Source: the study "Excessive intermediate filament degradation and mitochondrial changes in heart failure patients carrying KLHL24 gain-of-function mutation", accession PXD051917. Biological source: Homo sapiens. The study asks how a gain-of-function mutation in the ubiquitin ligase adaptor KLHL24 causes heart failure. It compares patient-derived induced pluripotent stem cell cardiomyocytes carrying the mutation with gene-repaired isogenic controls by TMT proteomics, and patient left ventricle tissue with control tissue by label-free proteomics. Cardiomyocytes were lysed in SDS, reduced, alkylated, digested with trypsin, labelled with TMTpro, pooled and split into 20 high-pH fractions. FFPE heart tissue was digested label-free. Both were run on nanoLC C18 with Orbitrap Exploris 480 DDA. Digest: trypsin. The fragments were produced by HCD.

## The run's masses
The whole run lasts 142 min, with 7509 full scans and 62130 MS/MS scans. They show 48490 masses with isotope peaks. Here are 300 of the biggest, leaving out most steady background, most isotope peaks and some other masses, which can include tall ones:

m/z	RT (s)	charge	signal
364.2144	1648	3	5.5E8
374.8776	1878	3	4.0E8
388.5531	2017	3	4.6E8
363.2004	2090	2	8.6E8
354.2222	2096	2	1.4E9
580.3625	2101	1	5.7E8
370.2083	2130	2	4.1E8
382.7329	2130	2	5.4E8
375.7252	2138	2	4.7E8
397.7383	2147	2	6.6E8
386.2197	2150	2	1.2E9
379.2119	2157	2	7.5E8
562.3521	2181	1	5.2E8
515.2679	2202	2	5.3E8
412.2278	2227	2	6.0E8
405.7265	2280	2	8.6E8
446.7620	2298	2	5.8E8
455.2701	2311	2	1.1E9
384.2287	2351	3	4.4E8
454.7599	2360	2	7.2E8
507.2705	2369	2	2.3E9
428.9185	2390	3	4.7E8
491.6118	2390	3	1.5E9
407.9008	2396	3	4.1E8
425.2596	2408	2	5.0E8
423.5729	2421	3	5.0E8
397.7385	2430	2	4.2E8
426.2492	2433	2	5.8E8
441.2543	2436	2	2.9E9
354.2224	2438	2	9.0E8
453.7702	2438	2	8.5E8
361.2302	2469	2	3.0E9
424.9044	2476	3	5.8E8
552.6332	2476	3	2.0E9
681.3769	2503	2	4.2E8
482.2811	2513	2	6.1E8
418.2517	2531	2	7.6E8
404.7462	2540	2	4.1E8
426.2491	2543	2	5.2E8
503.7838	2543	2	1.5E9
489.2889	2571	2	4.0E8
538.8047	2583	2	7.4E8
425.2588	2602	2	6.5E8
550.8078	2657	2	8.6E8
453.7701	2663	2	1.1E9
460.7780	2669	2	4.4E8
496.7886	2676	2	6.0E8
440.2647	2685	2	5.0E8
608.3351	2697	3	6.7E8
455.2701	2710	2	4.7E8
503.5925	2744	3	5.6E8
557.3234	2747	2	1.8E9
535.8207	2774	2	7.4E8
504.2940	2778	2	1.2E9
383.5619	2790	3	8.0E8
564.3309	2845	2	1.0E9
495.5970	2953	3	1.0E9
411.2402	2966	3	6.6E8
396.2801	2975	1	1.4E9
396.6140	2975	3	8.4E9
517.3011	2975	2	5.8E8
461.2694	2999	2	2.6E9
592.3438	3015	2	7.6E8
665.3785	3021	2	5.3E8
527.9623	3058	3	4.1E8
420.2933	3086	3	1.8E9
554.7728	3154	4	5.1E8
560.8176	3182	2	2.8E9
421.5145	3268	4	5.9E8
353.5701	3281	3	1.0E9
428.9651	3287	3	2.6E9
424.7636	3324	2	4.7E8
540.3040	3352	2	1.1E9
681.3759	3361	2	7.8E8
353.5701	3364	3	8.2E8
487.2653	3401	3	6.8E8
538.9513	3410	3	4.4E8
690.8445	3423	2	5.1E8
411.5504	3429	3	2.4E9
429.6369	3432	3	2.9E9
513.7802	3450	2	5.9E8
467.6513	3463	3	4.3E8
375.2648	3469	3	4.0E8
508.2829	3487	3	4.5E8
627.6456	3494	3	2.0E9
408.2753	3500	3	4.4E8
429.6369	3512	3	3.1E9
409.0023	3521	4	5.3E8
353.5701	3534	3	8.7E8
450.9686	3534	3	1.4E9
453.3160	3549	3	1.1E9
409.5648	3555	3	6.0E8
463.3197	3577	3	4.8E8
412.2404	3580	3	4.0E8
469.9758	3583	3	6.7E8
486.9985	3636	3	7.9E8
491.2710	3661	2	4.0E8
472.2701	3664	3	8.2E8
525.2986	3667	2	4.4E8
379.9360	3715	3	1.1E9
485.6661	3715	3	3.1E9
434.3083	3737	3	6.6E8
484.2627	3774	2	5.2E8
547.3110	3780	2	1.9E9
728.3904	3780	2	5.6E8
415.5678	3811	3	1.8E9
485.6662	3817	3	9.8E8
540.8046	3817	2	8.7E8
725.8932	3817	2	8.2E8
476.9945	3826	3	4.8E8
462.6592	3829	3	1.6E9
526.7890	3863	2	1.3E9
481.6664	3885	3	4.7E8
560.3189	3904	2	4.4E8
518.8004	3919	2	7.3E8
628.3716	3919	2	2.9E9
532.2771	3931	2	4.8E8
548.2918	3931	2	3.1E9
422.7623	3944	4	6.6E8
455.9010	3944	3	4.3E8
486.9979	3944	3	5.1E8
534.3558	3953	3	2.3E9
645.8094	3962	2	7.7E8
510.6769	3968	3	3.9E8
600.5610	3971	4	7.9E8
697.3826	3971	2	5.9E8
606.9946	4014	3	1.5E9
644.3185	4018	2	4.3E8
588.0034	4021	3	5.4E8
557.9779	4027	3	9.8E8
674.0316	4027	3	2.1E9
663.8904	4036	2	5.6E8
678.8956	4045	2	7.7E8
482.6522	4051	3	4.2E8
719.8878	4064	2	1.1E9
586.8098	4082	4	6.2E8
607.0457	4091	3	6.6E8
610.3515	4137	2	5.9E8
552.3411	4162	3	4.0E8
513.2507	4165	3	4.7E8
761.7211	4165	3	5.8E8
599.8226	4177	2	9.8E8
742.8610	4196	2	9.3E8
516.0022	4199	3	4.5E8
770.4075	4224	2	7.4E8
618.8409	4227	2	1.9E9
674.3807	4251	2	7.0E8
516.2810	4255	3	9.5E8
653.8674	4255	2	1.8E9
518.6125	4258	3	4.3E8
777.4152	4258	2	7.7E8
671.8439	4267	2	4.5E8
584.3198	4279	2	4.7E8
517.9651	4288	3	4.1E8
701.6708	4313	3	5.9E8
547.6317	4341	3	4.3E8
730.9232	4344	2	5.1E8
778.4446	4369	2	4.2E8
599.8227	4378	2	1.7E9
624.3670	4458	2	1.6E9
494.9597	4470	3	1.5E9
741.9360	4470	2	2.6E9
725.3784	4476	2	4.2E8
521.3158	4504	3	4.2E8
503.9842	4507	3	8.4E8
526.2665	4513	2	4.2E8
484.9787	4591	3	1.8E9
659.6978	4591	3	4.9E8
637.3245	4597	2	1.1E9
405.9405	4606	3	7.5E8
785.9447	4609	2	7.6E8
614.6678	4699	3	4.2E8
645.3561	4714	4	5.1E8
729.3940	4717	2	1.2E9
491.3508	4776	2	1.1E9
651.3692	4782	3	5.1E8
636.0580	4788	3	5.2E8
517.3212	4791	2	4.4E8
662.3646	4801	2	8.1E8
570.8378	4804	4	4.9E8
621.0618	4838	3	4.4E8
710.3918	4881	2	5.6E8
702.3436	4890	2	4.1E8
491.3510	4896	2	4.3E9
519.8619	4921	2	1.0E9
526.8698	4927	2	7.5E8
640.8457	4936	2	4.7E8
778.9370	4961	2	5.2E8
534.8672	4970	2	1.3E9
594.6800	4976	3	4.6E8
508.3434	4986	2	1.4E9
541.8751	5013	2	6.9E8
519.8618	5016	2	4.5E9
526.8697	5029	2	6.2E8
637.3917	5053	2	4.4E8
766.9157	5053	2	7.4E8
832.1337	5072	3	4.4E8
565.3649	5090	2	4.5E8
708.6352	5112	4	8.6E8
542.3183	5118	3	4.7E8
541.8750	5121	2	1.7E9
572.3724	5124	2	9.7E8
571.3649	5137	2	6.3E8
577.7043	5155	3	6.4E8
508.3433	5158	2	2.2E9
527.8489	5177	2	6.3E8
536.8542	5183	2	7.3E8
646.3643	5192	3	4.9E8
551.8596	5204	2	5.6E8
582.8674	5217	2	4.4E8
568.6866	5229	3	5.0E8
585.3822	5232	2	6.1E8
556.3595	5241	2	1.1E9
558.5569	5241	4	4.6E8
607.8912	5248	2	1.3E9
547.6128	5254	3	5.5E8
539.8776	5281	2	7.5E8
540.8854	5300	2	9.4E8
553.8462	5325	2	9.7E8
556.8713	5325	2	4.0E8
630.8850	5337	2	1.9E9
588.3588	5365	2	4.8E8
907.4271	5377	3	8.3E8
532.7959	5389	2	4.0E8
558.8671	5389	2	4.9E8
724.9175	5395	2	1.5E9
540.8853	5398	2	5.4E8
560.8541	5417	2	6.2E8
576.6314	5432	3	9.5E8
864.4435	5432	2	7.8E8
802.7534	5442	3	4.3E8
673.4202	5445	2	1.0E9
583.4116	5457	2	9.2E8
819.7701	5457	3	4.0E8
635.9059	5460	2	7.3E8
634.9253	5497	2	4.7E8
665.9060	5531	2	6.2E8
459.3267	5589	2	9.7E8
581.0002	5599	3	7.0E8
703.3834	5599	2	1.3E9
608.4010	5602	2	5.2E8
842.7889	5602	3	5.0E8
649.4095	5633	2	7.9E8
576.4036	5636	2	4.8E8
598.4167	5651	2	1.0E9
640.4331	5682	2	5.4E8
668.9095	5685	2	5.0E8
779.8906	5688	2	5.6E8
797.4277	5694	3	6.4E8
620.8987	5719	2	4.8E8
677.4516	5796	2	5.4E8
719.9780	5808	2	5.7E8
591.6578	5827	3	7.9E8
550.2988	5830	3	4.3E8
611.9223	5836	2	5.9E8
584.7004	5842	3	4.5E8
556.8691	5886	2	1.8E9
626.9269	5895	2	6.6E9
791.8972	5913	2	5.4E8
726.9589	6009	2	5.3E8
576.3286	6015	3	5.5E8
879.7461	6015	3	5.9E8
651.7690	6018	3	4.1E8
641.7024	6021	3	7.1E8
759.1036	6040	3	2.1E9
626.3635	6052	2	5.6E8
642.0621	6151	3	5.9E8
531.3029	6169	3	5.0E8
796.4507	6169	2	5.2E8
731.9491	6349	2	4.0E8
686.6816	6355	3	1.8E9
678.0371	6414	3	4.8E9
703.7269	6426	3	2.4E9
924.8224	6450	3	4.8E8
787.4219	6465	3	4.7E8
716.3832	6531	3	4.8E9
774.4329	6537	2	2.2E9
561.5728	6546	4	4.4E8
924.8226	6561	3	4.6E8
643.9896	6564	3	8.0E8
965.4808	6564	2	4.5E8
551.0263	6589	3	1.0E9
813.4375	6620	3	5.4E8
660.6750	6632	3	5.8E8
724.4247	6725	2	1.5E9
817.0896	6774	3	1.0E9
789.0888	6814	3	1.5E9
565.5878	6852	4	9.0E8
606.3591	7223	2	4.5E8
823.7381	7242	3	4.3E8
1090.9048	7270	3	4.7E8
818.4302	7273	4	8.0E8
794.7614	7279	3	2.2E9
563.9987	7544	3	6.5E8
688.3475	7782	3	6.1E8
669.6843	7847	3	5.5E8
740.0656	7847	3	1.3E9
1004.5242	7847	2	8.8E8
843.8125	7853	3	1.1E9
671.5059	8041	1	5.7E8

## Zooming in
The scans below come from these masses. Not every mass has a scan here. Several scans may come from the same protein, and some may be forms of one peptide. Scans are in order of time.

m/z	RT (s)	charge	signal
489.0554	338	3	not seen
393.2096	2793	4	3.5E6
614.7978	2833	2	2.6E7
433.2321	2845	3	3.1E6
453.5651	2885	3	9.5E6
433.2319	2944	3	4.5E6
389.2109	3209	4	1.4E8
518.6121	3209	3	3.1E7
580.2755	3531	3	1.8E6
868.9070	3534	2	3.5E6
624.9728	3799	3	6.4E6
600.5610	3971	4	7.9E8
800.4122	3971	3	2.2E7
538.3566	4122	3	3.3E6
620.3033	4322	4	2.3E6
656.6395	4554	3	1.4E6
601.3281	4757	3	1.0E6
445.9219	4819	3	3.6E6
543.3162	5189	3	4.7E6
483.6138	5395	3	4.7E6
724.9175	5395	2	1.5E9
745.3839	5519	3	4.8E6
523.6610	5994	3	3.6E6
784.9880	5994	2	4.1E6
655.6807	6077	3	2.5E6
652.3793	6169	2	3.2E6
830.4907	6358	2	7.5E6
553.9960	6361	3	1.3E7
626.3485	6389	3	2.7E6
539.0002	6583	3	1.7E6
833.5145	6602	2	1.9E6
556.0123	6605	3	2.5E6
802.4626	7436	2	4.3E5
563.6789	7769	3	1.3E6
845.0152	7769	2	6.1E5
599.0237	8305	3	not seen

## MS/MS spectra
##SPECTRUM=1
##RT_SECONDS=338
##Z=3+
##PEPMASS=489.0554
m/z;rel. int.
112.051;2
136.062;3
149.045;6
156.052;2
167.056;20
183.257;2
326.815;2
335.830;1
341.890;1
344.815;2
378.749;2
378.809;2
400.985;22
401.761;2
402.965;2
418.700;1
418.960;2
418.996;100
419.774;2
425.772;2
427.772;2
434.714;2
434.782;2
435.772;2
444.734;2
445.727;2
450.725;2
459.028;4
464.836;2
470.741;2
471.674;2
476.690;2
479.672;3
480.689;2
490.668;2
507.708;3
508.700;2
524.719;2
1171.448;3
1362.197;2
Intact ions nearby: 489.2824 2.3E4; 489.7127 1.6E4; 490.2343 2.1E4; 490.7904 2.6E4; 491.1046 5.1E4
Likeliest peptide: unidentified

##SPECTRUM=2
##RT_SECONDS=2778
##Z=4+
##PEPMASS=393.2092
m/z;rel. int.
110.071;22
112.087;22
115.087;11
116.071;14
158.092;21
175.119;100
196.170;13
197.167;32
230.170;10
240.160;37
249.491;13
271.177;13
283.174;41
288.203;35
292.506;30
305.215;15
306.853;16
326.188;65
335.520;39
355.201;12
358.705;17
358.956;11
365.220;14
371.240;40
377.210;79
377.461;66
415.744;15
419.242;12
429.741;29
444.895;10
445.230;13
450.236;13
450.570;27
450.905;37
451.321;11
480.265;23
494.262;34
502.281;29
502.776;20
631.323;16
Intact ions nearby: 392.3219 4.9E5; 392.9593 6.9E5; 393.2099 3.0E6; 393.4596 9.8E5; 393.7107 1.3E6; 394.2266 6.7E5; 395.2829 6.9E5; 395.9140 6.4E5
Likeliest peptide: (+304.21)-RREEEM(+15.99)MIR (90%)
Assignments: 175.12 y1; 288.20 y2; 419.24 y3; 249.49 b3^3; 292.51 b4^3; 502.78 b5^2; 335.52 b5^3; 158.09 y1-NH3; 271.18 y2-NH3; 502.28 y4-CH4SO; 631.32 y5-CH4SO; 365.22 b3-NH3^2; 429.74 b4-NH3^2; 494.26 b5-NH3^2; 377.21 parent-CH4SO^4; 112.09 imm R-NH3; 305.22 cleaved tag; 377.46 parent-CH4SO^4 13C

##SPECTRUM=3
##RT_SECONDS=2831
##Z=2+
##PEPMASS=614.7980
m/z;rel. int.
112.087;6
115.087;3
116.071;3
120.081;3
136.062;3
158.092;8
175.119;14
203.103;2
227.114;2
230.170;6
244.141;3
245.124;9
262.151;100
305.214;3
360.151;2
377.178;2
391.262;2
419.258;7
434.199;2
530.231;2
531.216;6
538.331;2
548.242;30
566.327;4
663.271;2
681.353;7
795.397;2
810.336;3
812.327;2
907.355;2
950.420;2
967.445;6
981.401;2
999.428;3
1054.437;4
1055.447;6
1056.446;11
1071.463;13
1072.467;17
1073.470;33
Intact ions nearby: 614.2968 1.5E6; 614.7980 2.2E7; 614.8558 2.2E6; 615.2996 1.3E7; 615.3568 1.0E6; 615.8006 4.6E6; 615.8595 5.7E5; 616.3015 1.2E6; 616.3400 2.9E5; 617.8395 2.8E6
Likeliest peptide: (+304.21)-NFDNGDSR (99%)
Assignments: 175.12 y1; 262.15 y2; 377.18 y3; 434.20 y4; 548.24 y5; 663.27 y6; 810.34 y7; 419.26 b1; 566.33 b2; 681.35 b3; 795.40 b4; 967.45 b6; 158.09 y1-NH3; 244.14 y2-H2O; 245.12 y2-NH3; 360.15 y3-NH3; 530.23 y5-H2O; 531.22 y5-NH3; 950.42 b6-NH3; 391.26 a1; 538.33 a2; 112.09 imm R-NH3; 120.08 imm F; 305.21 cleaved tag

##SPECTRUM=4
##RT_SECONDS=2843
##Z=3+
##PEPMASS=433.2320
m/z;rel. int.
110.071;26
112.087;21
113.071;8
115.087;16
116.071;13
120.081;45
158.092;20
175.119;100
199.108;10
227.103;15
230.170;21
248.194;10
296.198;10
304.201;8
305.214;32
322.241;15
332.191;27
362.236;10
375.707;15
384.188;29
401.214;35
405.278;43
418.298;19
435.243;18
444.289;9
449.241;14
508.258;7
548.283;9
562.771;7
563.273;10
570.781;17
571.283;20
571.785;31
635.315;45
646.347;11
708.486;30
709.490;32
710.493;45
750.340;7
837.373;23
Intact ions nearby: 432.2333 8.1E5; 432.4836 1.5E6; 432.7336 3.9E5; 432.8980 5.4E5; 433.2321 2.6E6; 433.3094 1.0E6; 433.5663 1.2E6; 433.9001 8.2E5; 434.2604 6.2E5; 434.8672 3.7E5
Likeliest peptide: (+304.21)-RSDSFPER (99%)
Assignments: 175.12 y1; 401.21 y3; 548.28 y4; 635.32 y5; 750.34 y6; 837.37 y7; 332.19 b3^2; 375.71 b4^2; 449.24 b5^2; 158.09 y1-NH3; 384.19 y3-NH3; 646.35 b3-NH3; 199.11 int. PE-CO; 227.10 int. PE; 112.09 imm R-NH3; 120.08 imm F; 305.21 cleaved tag

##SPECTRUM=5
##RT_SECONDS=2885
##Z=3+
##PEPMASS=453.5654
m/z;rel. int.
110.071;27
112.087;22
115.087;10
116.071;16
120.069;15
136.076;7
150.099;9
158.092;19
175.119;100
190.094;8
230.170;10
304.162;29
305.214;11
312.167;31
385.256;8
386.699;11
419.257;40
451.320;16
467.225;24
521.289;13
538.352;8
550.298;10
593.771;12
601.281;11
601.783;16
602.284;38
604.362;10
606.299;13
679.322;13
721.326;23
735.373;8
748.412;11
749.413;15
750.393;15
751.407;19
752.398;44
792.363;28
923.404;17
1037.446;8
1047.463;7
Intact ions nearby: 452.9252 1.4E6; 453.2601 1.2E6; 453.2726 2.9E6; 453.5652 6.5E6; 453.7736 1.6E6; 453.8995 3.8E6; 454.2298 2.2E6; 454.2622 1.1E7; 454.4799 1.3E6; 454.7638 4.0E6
Likeliest peptide: (+304.21)-NMADRYER (99%)
Assignments: 175.12 y1; 304.16 y2; 467.23 y3; 312.17 y4^2; 419.26 b1; 550.30 b2; 158.09 y1-NH3; 606.30 y4-NH3; 721.33 y5-NH3; 792.36 y6-NH3; 923.40 y7-NH3; 112.09 imm R-NH3; 136.08 imm Y; 305.21 cleaved tag

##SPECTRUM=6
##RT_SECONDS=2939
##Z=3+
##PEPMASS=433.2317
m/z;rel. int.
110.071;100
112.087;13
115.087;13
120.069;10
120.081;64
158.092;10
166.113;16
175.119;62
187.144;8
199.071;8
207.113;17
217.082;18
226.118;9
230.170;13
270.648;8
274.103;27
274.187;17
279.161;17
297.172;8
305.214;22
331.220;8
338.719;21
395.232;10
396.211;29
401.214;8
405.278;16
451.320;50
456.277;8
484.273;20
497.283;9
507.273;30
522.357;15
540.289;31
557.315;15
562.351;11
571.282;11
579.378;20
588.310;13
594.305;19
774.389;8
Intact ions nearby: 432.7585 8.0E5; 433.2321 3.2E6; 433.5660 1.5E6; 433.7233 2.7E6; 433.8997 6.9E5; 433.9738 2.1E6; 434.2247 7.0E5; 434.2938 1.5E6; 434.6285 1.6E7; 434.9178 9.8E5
Likeliest peptide: (+304.21)-SDSFPERR (99%)
Assignments: 175.12 y1; 331.22 y2; 166.11 y2^2; 557.32 y4; 279.16 y4^2; 396.21 y6^2; 507.27 b2; 594.31 b3; 158.09 y1-NH3; 540.29 y4-NH3; 270.65 y4-NH3^2; 774.39 y6-NH3; 112.09 imm R-NH3; 120.08 imm F; 305.21 cleaved tag

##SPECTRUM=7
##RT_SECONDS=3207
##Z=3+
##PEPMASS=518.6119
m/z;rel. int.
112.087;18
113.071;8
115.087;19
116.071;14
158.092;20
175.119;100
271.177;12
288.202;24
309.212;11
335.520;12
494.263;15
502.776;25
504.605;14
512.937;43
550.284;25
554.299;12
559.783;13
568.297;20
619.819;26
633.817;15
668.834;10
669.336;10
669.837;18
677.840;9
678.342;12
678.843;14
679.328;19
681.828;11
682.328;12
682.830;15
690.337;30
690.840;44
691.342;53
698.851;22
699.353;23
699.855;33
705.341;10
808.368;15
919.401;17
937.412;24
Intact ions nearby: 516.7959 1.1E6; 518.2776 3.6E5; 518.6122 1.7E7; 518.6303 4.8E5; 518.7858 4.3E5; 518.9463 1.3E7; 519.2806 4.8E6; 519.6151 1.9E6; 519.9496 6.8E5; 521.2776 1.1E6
Against scan 2, the neutral mass is about 15.99 Da lighter. Shared peaks include that scan's b5^2, y1 and y2.
Likeliest peptide: (+304.21)-RREEEMMIR (99%)
Assignments: 175.12 y1; 288.20 y2; 550.28 y4; 679.33 y5; 808.37 y6; 937.41 y7; 309.21 b2^2; 502.78 b5^2; 568.30 b6^2; 633.82 b7^2; 158.09 y1-NH3; 271.18 y2-NH3; 919.40 y7-H2O; 494.26 b5-NH3^2; 559.78 b6-NH3^2; 512.94 parent-NH3^3; 112.09 imm R-NH3

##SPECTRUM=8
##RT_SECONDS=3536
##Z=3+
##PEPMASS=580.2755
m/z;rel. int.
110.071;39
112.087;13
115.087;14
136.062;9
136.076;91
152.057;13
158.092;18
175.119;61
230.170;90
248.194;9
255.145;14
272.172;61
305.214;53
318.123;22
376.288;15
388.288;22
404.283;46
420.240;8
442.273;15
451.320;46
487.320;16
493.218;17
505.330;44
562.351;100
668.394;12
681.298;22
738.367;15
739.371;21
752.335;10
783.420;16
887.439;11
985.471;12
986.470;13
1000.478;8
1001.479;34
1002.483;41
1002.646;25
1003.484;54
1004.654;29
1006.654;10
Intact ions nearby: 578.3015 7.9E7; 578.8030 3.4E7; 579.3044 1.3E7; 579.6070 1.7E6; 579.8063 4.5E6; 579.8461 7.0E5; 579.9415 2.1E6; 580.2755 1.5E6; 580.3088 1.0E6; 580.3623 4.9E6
Likeliest peptide: (+304.21)-VTYDSDATSSAC(+57.02)R picked at isotope +2 (99%)
Assignments: 175.12 y1; 493.22 y4; 681.30 y6; 752.34 y7; 404.28 b1; 505.33 b2; 668.39 b3; 783.42 b4; 985.47 b6; 158.09 y1-NH3; 318.12 y2-NH3; 487.32 b2-H2O; 376.29 a1; 112.09 imm R-NH3; 136.08 imm Y; 305.21 cleaved tag; 986.47 b6 13C

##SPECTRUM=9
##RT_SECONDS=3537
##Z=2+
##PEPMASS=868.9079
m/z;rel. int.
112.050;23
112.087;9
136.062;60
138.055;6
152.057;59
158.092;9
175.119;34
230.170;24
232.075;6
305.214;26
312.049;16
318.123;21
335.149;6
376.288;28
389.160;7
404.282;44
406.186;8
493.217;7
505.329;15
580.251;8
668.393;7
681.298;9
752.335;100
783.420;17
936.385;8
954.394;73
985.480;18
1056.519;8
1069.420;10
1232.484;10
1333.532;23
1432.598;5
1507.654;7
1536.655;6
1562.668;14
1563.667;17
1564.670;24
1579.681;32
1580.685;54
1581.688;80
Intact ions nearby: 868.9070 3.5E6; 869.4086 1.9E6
Likeliest peptide: (+304.21)-VTYDSDATSSAC(+57.02)R (99%)
Assignments: 175.12 y1; 335.15 y2; 406.19 y3; 493.22 y4; 580.25 y5; 681.30 y6; 752.34 y7; 954.39 y9; 1069.42 y10; 1232.48 y11; 1333.53 y12; 404.28 b1; 505.33 b2; 668.39 b3; 783.42 b4; 985.48 b6; 1056.52 b7; 158.09 y1-NH3; 318.12 y2-NH3; 389.16 y3-NH3; 936.39 y9-H2O; 376.29 a1; 232.08 int. AC(+57.02); 112.09 imm R-NH3; 305.21 cleaved tag

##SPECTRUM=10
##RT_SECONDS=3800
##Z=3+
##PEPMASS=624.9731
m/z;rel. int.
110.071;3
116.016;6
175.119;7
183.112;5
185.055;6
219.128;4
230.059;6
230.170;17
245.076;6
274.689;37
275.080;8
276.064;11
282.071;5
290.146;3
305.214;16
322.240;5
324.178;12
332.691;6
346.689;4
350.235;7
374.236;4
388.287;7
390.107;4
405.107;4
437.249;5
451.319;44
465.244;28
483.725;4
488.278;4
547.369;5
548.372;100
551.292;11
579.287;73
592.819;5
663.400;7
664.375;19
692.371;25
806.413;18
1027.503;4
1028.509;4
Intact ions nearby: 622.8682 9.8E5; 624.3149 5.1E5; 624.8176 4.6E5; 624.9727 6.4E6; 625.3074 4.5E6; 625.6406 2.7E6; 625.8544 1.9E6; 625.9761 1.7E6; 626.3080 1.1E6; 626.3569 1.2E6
Likeliest peptide: (+304.21)-C(+57.02)NINC(+57.02)DEDPK(+304.21) (99%)
Assignments: 451.32 y1; 548.37 y2; 274.69 y2^2; 663.40 y3; 465.24 b1; 579.29 b2; 692.37 b3; 806.41 b4; 437.25 a1; 551.29 a2; 664.38 a3; 245.08 int. DE; 275.08 int. NC(+57.02); 276.06 int. C(+57.02)D; 390.11 int. NC(+57.02)D; 405.11 int. C(+57.02)DE; 305.21 cleaved tag

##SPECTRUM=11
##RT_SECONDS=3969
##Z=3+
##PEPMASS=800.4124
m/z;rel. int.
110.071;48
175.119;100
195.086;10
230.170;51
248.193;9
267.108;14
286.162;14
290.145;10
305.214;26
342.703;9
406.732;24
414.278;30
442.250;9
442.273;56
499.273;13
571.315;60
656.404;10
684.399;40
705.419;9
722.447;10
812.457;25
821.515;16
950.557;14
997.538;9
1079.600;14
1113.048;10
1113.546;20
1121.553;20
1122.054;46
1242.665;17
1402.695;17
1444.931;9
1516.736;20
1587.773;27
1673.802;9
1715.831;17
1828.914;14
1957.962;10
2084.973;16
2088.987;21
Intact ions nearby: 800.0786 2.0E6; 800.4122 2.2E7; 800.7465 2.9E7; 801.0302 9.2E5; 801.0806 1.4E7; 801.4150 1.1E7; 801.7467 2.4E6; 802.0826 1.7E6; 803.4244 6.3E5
Likeliest peptide: (+304.21)-HELQANC(+57.02)YEEVK(+304.21)DR (99%)
Assignments: 175.12 y1; 290.15 y2; 722.45 y3; 821.52 y4; 950.56 y5; 1079.60 y6; 1242.67 y7; 1402.70 y8; 1516.74 y9; 1587.77 y10; 1715.83 y11; 1828.91 y12; 1957.96 y13; 442.27 b1; 571.32 b2; 286.16 b2^2; 684.40 b3; 342.70 b3^2; 812.46 b4; 406.73 b4^2; 442.25 b5^2; 997.54 b6; 499.27 b6^2; 705.42 y3-NH3; 414.28 a1; 656.40 a3; 110.07 imm H; 305.21 cleaved tag

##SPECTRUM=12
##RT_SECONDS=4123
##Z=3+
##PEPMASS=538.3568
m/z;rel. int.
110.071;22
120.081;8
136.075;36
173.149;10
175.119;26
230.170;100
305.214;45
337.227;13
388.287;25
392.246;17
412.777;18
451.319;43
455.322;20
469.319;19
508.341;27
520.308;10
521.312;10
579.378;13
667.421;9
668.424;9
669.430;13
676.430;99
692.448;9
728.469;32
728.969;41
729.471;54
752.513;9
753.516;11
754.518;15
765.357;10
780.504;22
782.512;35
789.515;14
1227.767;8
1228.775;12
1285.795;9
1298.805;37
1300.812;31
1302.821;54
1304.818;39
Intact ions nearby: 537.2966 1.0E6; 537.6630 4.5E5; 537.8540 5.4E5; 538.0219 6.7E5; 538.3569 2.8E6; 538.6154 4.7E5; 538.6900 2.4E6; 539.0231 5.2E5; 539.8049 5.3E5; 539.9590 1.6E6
Likeliest peptide: (+304.21)-SK(+304.21)LPAGK(+304.21) (99%)
Assignments: 451.32 y1; 508.34 y2; 579.38 y3; 676.43 y4; 789.52 y5; 392.25 b1; 412.78 b2^2; 469.32 b3^2; 305.21 cleaved tag

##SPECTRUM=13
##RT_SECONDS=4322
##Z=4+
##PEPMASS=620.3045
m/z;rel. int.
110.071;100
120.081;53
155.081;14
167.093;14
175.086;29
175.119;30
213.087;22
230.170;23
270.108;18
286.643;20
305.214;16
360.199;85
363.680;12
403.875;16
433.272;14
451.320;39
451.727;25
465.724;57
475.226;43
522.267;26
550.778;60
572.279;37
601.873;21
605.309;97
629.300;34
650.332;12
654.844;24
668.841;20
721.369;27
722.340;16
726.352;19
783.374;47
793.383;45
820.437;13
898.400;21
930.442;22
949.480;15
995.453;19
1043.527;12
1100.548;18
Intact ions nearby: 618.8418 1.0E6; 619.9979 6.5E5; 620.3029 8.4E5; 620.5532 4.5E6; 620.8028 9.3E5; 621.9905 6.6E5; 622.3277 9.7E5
Likeliest peptide: (+304.21)-QC(+57.02)EAHLGHVFPDGPGPN(+0.98)GQR (99%)
Assignments: 175.12 y1; 360.20 y3; 475.23 y4; 572.28 y5; 286.64 y5^2; 629.30 y6; 726.35 y7; 363.68 y7^2; 783.37 y8; 898.40 y9; 995.45 y10; 433.27 b1; 722.34 b3; 793.38 b4; 930.44 b5; 465.72 b5^2; 1043.53 b6; 522.27 b6^2; 1100.55 b7; 550.78 b7^2; 668.84 b9^2; 155.08 int. GP; 213.09 int. PD; 270.11 int. PDG; 110.07 imm H; 120.08 imm F; 305.21 cleaved tag

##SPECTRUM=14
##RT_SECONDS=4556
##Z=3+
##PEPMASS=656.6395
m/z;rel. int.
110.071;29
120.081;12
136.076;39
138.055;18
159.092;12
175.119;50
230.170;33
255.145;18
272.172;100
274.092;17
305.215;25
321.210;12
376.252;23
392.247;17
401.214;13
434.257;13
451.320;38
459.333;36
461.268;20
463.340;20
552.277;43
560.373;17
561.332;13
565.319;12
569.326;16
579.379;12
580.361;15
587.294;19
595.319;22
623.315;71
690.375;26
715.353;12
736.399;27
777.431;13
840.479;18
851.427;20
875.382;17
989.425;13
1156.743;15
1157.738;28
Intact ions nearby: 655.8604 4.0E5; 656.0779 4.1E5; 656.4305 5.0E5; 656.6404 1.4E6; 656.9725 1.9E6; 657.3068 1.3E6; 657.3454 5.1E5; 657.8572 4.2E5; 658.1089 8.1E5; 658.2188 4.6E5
Likeliest peptide: (+304.21)-SC(+57.02)ALDQNC(+57.02)QWEPR (99%)
Assignments: 175.12 y1; 272.17 y2; 401.21 y3; 587.29 y4; 715.35 y5; 875.38 y6; 989.43 y7; 392.25 b1; 552.28 b2; 623.32 b3; 736.40 b4; 851.43 b5; 255.15 y2-NH3; 595.32 a3; 159.09 imm W; 305.22 cleaved tag

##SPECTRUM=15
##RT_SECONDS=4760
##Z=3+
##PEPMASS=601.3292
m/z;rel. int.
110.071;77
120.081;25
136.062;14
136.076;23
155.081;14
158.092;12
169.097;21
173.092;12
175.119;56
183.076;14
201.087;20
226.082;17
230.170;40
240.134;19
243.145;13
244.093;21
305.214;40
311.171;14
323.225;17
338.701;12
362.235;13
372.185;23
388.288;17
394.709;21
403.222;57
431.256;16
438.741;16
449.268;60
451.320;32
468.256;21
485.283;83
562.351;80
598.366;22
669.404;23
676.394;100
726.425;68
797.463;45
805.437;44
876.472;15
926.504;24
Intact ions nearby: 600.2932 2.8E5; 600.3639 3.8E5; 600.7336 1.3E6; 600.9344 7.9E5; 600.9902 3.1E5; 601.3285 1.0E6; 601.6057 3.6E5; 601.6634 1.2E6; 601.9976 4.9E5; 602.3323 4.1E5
Likeliest peptide: (+304.21)-GSLNEAEAGALPAAAR (99%)
Assignments: 175.12 y1; 485.28 y5; 243.15 y5^2; 598.37 y6; 669.40 y7; 726.43 y8; 797.46 y9; 926.50 y10; 362.24 b1; 449.27 b2; 562.35 b3; 676.39 b4; 805.44 b5; 876.47 b6; 158.09 y1-NH3; 468.26 y5-NH3; 431.26 b2-H2O; 169.10 int. PA; 173.09 int. EA-CO; 183.08 int. EA-H2O; 201.09 int. EA; 226.08 int. NE-H2O; 240.13 int. PAA; 244.09 int. NE; 311.17 int. PAAA; 305.21 cleaved tag

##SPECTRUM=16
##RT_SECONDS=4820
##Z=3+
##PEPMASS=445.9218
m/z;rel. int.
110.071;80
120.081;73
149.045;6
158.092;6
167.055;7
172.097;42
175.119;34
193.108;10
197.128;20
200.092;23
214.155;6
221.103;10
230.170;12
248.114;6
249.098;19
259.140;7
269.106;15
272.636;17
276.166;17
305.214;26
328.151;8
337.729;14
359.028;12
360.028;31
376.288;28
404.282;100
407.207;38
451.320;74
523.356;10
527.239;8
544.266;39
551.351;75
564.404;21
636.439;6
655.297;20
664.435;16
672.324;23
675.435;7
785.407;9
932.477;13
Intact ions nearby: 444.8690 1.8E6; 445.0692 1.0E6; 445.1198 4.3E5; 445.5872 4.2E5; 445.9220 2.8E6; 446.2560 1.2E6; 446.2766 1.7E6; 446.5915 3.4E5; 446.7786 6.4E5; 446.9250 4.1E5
Likeliest peptide: (+304.21)-VFLQHMTR (99%)
Assignments: 175.12 y1; 276.17 y2; 407.21 y3; 544.27 y4; 272.64 y4^2; 672.32 y5; 785.41 y6; 932.48 y7; 404.28 b1; 551.35 b2; 664.44 b3; 158.09 y1-NH3; 259.14 y2-NH3; 527.24 y4-NH3; 655.30 y5-NH3; 328.15 y5-NH3^2; 376.29 a1; 523.36 a2; 636.44 a3; 269.11 int. HM; 110.07 imm H; 120.08 imm F; 305.21 cleaved tag

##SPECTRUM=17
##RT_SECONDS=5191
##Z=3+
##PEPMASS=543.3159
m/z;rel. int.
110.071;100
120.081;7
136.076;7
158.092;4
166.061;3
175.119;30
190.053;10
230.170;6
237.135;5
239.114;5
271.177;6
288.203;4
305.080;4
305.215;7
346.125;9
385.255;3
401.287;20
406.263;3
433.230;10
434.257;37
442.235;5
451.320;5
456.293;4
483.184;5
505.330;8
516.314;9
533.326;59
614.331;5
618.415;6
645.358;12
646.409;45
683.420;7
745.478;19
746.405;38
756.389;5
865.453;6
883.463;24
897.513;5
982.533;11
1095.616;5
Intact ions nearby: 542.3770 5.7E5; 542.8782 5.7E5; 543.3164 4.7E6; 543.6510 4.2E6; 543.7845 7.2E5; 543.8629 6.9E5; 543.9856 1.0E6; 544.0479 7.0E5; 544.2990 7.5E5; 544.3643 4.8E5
Likeliest peptide: (+304.21)-EVIVHTEDIIR (99%)
Assignments: 175.12 y1; 288.20 y2; 401.29 y3; 516.31 y4; 645.36 y5; 746.41 y6; 883.46 y7; 442.24 y7^2; 982.53 y8; 1095.62 y9; 434.26 b1; 533.33 b2; 646.41 b3; 745.48 b4; 614.33 b8^2; 158.09 y1-NH3; 271.18 y2-NH3; 865.45 y7-H2O; 433.23 y7-H2O^2; 406.26 a1; 505.33 a2; 618.42 a3; 237.14 int. VH; 239.11 int. HT; 346.13 int. TED; 483.18 int. HTED; 110.07 imm H; 305.22 cleaved tag

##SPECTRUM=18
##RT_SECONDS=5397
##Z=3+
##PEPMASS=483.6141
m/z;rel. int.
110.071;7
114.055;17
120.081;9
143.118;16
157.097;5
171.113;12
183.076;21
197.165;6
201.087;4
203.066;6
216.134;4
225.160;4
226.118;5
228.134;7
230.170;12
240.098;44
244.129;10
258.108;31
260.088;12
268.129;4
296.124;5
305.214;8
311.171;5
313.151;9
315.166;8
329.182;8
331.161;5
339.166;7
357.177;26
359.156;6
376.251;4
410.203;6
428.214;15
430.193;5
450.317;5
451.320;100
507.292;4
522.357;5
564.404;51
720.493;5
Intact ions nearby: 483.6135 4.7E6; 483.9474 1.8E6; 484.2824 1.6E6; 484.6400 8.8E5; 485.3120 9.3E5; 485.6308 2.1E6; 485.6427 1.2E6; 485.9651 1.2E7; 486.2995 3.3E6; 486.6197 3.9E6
Likeliest peptide: (+42.01)-ASGVAVSDGVIK(+304.21) (99%)
Assignments: 451.32 y1; 564.40 y2; 720.49 y4; 114.06 b1; 201.09 b2; 258.11 b3; 357.18 b4; 428.21 b5; 183.08 b2-H2O; 240.10 b3-H2O; 339.17 b4-H2O; 410.20 b5-H2O; 329.18 a4; 143.12 int. VA-CO; 157.10 int. GV; 171.11 int. VA; 203.07 int. SD; 226.12 int. SGV-H2O; 228.13 int. GVA; 244.13 int. SGV; 260.09 int. SDG; 315.17 int. SGVA; 359.16 int. VSDG; 305.21 cleaved tag

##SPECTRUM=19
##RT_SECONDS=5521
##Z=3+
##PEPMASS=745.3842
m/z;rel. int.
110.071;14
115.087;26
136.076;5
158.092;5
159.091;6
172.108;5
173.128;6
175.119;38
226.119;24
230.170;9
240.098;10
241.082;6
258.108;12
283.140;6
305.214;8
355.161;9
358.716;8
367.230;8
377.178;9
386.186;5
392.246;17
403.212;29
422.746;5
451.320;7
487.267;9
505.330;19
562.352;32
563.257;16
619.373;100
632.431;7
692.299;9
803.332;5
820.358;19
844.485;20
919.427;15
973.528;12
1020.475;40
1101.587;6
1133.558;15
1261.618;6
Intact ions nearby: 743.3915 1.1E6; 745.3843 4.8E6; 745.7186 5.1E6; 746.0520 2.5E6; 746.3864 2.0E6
Likeliest peptide: (+304.21)-SIGGPQEQITVQEWSDR (99%)
Assignments: 175.12 y1; 377.18 y3; 563.26 y4; 692.30 y5; 820.36 y6; 919.43 y7; 1020.48 y8; 1133.56 y9; 1261.62 y10; 392.25 b1; 505.33 b2; 562.35 b3; 619.37 b4; 844.49 b6; 973.53 b7; 1101.59 b8; 158.09 y1-NH3; 803.33 y6-NH3; 226.12 int. PQ; 240.10 int. QE-H2O; 258.11 int. QE; 283.14 int. GPQ; 355.16 int. PQE; 159.09 imm W; 305.21 cleaved tag

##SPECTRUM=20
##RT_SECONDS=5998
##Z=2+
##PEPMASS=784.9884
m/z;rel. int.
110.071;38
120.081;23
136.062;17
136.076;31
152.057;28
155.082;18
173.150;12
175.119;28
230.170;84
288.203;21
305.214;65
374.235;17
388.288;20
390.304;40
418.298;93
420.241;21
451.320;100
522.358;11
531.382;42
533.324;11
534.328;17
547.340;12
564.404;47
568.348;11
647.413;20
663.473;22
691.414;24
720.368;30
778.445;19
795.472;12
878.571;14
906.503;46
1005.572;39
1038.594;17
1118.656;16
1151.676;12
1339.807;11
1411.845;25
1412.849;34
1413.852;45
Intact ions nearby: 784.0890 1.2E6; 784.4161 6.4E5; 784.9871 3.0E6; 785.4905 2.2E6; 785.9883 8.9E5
Likeliest peptide: (+304.21)-LLC(+57.02)SQVLK(+304.21) (99%)
Assignments: 451.32 y1; 564.40 y2; 663.47 y3; 878.57 y5; 1038.59 y6; 1151.68 y7; 418.30 b1; 531.38 b2; 691.41 b3; 778.45 b4; 906.50 b5; 1005.57 b6; 1118.66 b7; 390.30 a1; 305.21 cleaved tag

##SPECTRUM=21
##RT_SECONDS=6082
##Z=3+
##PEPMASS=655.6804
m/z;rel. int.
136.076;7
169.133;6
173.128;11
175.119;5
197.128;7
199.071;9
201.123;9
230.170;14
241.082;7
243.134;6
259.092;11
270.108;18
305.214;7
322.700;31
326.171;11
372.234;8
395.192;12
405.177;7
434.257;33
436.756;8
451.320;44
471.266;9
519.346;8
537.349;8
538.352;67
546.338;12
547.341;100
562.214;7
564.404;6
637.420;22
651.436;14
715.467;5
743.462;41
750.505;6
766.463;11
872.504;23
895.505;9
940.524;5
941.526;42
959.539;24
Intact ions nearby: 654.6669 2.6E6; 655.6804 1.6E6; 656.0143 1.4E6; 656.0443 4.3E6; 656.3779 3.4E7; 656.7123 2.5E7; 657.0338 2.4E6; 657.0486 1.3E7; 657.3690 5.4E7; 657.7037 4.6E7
Likeliest peptide: (+304.21)-EFQSPLILDEDQAR (60%)
Assignments: 175.12 y1; 434.26 b1; 305.21 cleaved tag
Apparently also in the isolation window: (+304.21)-EIPVESIEEVSK(+304.21)/3 at m/z 656.38, with 451.32 y1; 538.35 y2; 547.34 b2; 637.42 y3; 743.46 b4; 766.46 y4; 872.50 b5; 895.51 y5; 959.54 b6

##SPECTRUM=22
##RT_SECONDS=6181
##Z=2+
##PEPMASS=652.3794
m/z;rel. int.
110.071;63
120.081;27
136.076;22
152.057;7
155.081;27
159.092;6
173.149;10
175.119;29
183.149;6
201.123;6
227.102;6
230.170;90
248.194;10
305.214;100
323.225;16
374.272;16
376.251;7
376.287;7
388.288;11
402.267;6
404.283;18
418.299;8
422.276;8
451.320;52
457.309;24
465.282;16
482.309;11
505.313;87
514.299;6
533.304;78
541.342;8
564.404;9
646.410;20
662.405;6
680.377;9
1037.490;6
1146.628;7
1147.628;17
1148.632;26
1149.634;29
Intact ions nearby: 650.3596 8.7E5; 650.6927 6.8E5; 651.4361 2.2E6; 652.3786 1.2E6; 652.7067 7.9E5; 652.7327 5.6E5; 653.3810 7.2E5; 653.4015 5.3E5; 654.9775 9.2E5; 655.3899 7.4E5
Likeliest peptide: (+304.21)-VMWTPPLR (90%)
Assignments: 175.12 y1; 482.31 y4; 404.28 b1; 465.28 y4-NH3; 376.29 a1; 159.09 imm W; 305.21 cleaved tag

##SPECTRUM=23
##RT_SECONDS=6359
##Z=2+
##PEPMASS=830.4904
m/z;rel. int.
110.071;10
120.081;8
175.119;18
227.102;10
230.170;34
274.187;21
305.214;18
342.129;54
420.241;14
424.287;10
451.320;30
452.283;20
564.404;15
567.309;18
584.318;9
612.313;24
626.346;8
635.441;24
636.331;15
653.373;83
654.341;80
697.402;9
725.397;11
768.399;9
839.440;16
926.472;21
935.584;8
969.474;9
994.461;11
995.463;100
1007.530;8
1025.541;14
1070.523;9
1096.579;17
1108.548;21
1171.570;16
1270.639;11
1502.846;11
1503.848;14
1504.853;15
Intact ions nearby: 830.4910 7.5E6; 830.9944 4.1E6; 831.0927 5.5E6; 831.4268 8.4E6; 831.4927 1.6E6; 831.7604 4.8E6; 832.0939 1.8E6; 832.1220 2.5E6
Likeliest peptide: (+304.21)-FC(+57.02)INSVALK(+304.21) (99%)
Assignments: 451.32 y1; 564.40 y2; 635.44 y3; 935.58 y6; 452.28 b1; 612.31 b2; 725.40 b3; 839.44 b4; 926.47 b5; 1025.54 b6; 1096.58 b7; 1007.53 b6-H2O; 424.29 a1; 584.32 a2; 697.40 a3; 120.08 imm F; 305.21 cleaved tag

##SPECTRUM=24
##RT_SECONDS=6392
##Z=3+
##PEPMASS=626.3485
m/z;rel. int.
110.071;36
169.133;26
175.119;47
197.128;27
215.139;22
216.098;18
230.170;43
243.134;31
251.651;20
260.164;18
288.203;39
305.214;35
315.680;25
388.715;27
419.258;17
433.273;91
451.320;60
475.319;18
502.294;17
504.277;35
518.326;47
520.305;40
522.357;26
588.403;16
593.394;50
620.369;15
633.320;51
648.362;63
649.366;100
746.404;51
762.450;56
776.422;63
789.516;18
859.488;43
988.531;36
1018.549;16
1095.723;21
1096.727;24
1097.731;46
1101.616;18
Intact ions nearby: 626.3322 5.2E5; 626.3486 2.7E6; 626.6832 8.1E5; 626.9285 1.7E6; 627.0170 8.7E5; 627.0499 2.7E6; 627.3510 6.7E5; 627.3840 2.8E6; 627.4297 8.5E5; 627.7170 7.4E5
Likeliest peptide: (+304.21)-QSQQLELLESELR (99%)
Assignments: 175.12 y1; 288.20 y2; 504.28 y4; 633.32 y5; 746.40 y6; 859.49 y7; 988.53 y8; 1101.62 y9; 433.27 b1; 520.31 b2; 648.36 b3; 776.42 b4; 1018.55 b6; 502.29 b2-H2O; 620.37 a3; 215.14 int. LE-CO; 216.10 int. SQ; 243.13 int. LE; 305.21 cleaved tag
Apparently also in the isolation window: (+304.21)-NVMILTNPVAAK(+304.21)/3 at m/z 627.05, with 451.32 y1; 518.33 b2; 522.36 y2; 593.39 y3; 649.37 b3; 762.45 b4; 789.52 y5

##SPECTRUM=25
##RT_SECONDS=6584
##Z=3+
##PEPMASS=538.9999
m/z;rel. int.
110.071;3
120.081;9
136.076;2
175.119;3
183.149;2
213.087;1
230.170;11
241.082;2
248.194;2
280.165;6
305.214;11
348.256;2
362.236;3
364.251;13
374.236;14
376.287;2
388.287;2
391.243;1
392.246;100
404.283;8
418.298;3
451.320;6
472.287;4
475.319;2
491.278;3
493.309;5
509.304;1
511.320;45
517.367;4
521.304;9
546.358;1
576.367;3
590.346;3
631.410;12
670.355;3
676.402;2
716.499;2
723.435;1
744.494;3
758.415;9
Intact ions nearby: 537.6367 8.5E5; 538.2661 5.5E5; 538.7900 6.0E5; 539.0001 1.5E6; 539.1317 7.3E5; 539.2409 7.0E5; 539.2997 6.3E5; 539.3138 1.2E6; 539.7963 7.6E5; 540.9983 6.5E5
Likeliest peptide: (+304.21)-VINLIGQTPISR (90%)
Assignments: 175.12 y1; 472.29 y4; 758.42 y7; 404.28 b1; 517.37 b2; 631.41 b3; 744.49 b4; 376.29 a1; 716.50 a4; 305.21 cleaved tag

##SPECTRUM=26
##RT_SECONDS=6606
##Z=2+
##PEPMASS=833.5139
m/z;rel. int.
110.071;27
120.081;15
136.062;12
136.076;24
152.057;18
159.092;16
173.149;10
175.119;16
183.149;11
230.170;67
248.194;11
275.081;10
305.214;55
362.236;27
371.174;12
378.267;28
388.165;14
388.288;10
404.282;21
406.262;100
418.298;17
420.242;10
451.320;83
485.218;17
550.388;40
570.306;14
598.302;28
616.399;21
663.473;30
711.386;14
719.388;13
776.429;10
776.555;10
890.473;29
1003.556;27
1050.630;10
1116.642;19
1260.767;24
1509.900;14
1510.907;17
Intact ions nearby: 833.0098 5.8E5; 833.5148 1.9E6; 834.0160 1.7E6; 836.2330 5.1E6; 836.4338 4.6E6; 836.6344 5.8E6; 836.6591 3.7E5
Likeliest peptide: (+304.21)-TPLC(+57.02)NLLVK(+304.21) (99%)
Assignments: 451.32 y1; 550.39 y2; 663.47 y3; 776.56 y4; 1050.63 y6; 1260.77 y8; 406.26 b1; 616.40 b3; 776.43 b4; 890.47 b5; 1003.56 b6; 1116.64 b7; 378.27 a1; 275.08 int. C(+57.02)N; 371.17 int. PLC(+57.02); 388.17 int. LC(+57.02)N; 485.22 int. PLC(+57.02)N; 598.30 int. PLC(+57.02)NL; 711.39 int. PLC(+57.02)NLL; 305.21 cleaved tag

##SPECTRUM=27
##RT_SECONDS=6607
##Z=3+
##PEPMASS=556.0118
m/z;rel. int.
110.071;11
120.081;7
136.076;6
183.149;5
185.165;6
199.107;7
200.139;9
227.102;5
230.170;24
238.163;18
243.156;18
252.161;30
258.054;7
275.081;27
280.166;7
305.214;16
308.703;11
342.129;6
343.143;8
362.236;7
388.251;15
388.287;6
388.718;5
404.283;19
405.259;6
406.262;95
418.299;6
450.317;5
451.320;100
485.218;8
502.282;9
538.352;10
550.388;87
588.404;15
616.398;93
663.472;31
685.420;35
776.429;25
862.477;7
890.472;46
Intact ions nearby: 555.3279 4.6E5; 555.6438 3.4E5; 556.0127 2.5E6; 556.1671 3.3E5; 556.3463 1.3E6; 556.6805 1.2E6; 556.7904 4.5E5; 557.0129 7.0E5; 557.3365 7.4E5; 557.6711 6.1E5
The same neutral mass as scan 26, at another charge and at about the same time. The peaks in common include scan 26's b1, b3, b4, b5, y1, y2 and y3.
Likeliest peptide: (+304.21)-TPLC(+57.02)NLLVK(+304.21) (99%)
Assignments: 451.32 y1; 550.39 y2; 663.47 y3; 406.26 b1; 616.40 b3; 776.43 b4; 890.47 b5; 588.40 a3; 862.48 a5; 275.08 int. C(+57.02)N; 485.22 int. PLC(+57.02)N; 305.21 cleaved tag

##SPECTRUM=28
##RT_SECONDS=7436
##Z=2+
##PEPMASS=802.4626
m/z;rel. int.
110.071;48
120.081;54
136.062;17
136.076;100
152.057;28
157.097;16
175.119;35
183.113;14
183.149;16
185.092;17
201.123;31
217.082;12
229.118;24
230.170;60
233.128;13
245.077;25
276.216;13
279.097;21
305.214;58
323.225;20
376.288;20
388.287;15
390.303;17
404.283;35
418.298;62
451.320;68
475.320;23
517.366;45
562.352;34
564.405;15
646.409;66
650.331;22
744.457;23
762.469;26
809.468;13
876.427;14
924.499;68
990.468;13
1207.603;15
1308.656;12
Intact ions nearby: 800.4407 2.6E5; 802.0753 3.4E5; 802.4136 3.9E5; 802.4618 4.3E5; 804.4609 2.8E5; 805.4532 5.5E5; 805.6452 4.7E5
Likeliest peptide: (+304.21)-VWMIDFGK(+304.21) (50%)
Assignments: 451.32 y1; 404.28 b1; 376.29 a1; 120.08 imm F; 305.21 cleaved tag

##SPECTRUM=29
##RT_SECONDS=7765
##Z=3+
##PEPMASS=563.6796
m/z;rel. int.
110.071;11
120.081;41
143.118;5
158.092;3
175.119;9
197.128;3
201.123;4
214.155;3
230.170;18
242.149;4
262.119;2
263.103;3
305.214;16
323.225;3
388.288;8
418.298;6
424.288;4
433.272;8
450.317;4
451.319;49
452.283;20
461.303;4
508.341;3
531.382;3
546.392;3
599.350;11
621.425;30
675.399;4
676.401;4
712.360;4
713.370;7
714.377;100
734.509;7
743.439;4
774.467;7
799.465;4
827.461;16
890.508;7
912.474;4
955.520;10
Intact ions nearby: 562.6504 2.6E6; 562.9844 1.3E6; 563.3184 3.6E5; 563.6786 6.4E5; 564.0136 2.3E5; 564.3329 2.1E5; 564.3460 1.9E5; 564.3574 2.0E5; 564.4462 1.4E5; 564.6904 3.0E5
Likeliest peptide: (+304.21)-FFDIQLGIK(+304.21) (99%)
Assignments: 451.32 y1; 621.43 y3; 734.51 y4; 452.28 b1; 599.35 b2; 714.38 b3; 827.46 b4; 955.52 b5; 546.39 y2-H2O; 424.29 a1; 799.47 a4; 214.16 int. IQ-CO; 242.15 int. IQ; 263.10 int. FD; 120.08 imm F; 305.21 cleaved tag

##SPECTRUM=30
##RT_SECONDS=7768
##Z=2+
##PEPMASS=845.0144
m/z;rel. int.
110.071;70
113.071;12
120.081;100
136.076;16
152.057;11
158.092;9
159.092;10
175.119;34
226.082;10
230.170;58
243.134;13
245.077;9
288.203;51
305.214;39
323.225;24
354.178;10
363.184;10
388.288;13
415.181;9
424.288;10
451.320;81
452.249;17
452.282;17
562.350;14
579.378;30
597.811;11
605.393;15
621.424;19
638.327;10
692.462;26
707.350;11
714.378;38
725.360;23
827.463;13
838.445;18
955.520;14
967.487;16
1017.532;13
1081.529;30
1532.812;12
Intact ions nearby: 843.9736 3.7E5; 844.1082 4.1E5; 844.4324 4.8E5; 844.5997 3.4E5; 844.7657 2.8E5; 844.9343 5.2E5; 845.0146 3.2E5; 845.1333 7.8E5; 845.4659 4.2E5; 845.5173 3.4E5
The same neutral mass as scan 29, at another charge and at about the same time. The peaks in common include that scan's b1, b3, b4, b5, y1 and y3.
Likeliest peptide: (+304.21)-FFDIQLGIK(+304.21) (99%)
Assignments: 451.32 y1; 621.42 y3; 452.28 b1; 714.38 b3; 827.46 b4; 955.52 b5; 424.29 a1; 120.08 imm F; 305.21 cleaved tag
Apparently also in the isolation window: (+304.21)-M(+15.99)WSIENIAFGSGGGLLQK(+304.21)/3 at m/z 844.80, with 579.38 y2; 638.33 b2; 692.46 y3; 725.36 b3; 838.45 b4; 967.49 b5; 1081.53 b6

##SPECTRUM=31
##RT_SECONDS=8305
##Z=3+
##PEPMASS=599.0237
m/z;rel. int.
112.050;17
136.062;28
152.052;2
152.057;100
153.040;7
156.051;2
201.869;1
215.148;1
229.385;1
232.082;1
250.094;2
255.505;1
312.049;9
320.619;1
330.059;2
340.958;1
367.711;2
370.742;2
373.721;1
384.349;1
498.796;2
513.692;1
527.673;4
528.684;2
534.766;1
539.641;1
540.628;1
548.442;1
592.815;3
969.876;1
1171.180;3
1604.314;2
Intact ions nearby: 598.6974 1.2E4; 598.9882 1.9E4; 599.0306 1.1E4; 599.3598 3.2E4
Likeliest peptide: unassigned

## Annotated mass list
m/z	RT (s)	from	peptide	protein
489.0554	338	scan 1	unassigned	-
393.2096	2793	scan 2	(+304.21)-RREEEM(+15.99)MIR	SFPQ
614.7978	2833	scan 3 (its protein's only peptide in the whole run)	(+304.21)-NFDNGDSR	FSTL1 (rests on one peptide)
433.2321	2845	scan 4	(+304.21)-RSDSFPER	NELFE
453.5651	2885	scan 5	(+304.21)-NMADRYER	CTPS2
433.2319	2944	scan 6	(+304.21)-SDSFPERR	NELFE
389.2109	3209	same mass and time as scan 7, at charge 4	(+304.21)-RREEEMMIR	SFPQ
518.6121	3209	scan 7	(+304.21)-RREEEMMIR	SFPQ
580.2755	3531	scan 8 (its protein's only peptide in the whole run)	(+304.21)-VTYDSDATSSAC(+57.02)R picked at isotope +2	LEPROT (rests on one peptide)
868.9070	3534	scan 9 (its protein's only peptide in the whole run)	(+304.21)-VTYDSDATSSAC(+57.02)R	LEPROT (rests on one peptide)
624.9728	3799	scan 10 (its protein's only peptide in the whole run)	(+304.21)-C(+57.02)NINC(+57.02)DEDPK(+304.21)	NAGA (rests on one peptide)
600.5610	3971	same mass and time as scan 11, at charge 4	(+304.21)-HELQANC(+57.02)YEEVK(+304.21)DR	CFL1
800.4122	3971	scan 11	(+304.21)-HELQANC(+57.02)YEEVK(+304.21)DR	CFL1
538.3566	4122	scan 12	(+304.21)-SK(+304.21)LPAGK(+304.21)	DYNC1LI1
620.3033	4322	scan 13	(+304.21)-QC(+57.02)EAHLGHVFPDGPGPN(+0.98)GQR	MSRB2
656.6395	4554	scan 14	(+304.21)-SC(+57.02)ALDQNC(+57.02)QWEPR	ATRN
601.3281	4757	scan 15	(+304.21)-GSLNEAEAGALPAAAR	ITPKC
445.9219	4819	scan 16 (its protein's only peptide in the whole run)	(+304.21)-VFLQHMTR	ERMP1 (rests on one peptide)
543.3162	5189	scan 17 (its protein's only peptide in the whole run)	(+304.21)-EVIVHTEDIIR	EXOC6 (rests on one peptide)
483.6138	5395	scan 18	(+42.01)-ASGVAVSDGVIK(+304.21)	CFL1
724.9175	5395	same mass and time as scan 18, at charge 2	(+42.01)-ASGVAVSDGVIK(+304.21)	CFL1
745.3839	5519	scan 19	(+304.21)-SIGGPQEQITVQEWSDR	EPDR1
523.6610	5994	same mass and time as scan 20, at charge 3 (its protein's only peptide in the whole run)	(+304.21)-LLC(+57.02)SQVLK(+304.21)	COMMD4 (rests on one peptide)
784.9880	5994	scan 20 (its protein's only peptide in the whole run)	(+304.21)-LLC(+57.02)SQVLK(+304.21)	COMMD4 (rests on one peptide)
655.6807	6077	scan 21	(+304.21)-EFQSPLILDEDQAR (uncertain)	UAP1L1, if the peptide is right
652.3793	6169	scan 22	(+304.21)-VMWTPPLR	DPY19L1 (or a close relative)
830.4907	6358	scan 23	(+304.21)-FC(+57.02)INSVALK(+304.21)	MSRB2
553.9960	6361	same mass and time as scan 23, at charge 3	(+304.21)-FC(+57.02)INSVALK(+304.21)	MSRB2
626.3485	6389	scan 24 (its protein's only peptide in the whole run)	(+304.21)-QSQQLELLESELR	PLXNC1 (rests on one peptide)
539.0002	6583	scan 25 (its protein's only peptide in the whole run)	(+304.21)-VINLIGQTPISR	ASB8 (rests on one peptide)
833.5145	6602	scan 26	(+304.21)-TPLC(+57.02)NLLVK(+304.21)	DPY19L1
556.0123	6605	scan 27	(+304.21)-TPLC(+57.02)NLLVK(+304.21)	DPY19L1
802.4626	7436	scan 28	(+304.21)-VWMIDFGK(+304.21) (uncertain)	ITPKC (or a close relative), if the peptide is right
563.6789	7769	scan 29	(+304.21)-FFDIQLGIK(+304.21)	EPDR1
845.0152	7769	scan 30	(+304.21)-FFDIQLGIK(+304.21)	EPDR1
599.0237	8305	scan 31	unassigned	-

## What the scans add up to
- Scans 4 and 6: 2 peptides of Negative elongation factor E (NELFE, P18615). These scans cover residues 248-256 of its 380 residues.
- Scans 11 and 18: 2 peptides of Cofilin-1 (CFL1, P23528). These scans cover residues 2-13 and 133-146 of its 166 residues.
- Scans 13 and 23: 2 peptides of Methionine-R-sulfoxide reductase B2, mitochondrial (MSRB2, Q9Y3D2). These scans cover residues 148-176 of its 182 residues.
- Scans 19, 29 and 30: 2 peptides of Mammalian ependymin-related protein 1 (EPDR1, Q9UM22). These scans cover residues 138-154 and 191-199 of its 224 residues.
- Scans 22, 26 and 27: 2 peptides of Protein C-mannosyl-transferase DPY19L1 (DPY19L1, Q2PZI1). These scans cover residues 205-212 and 644-652 of its 675 residues. 1 of the peptides could also come from a close relative.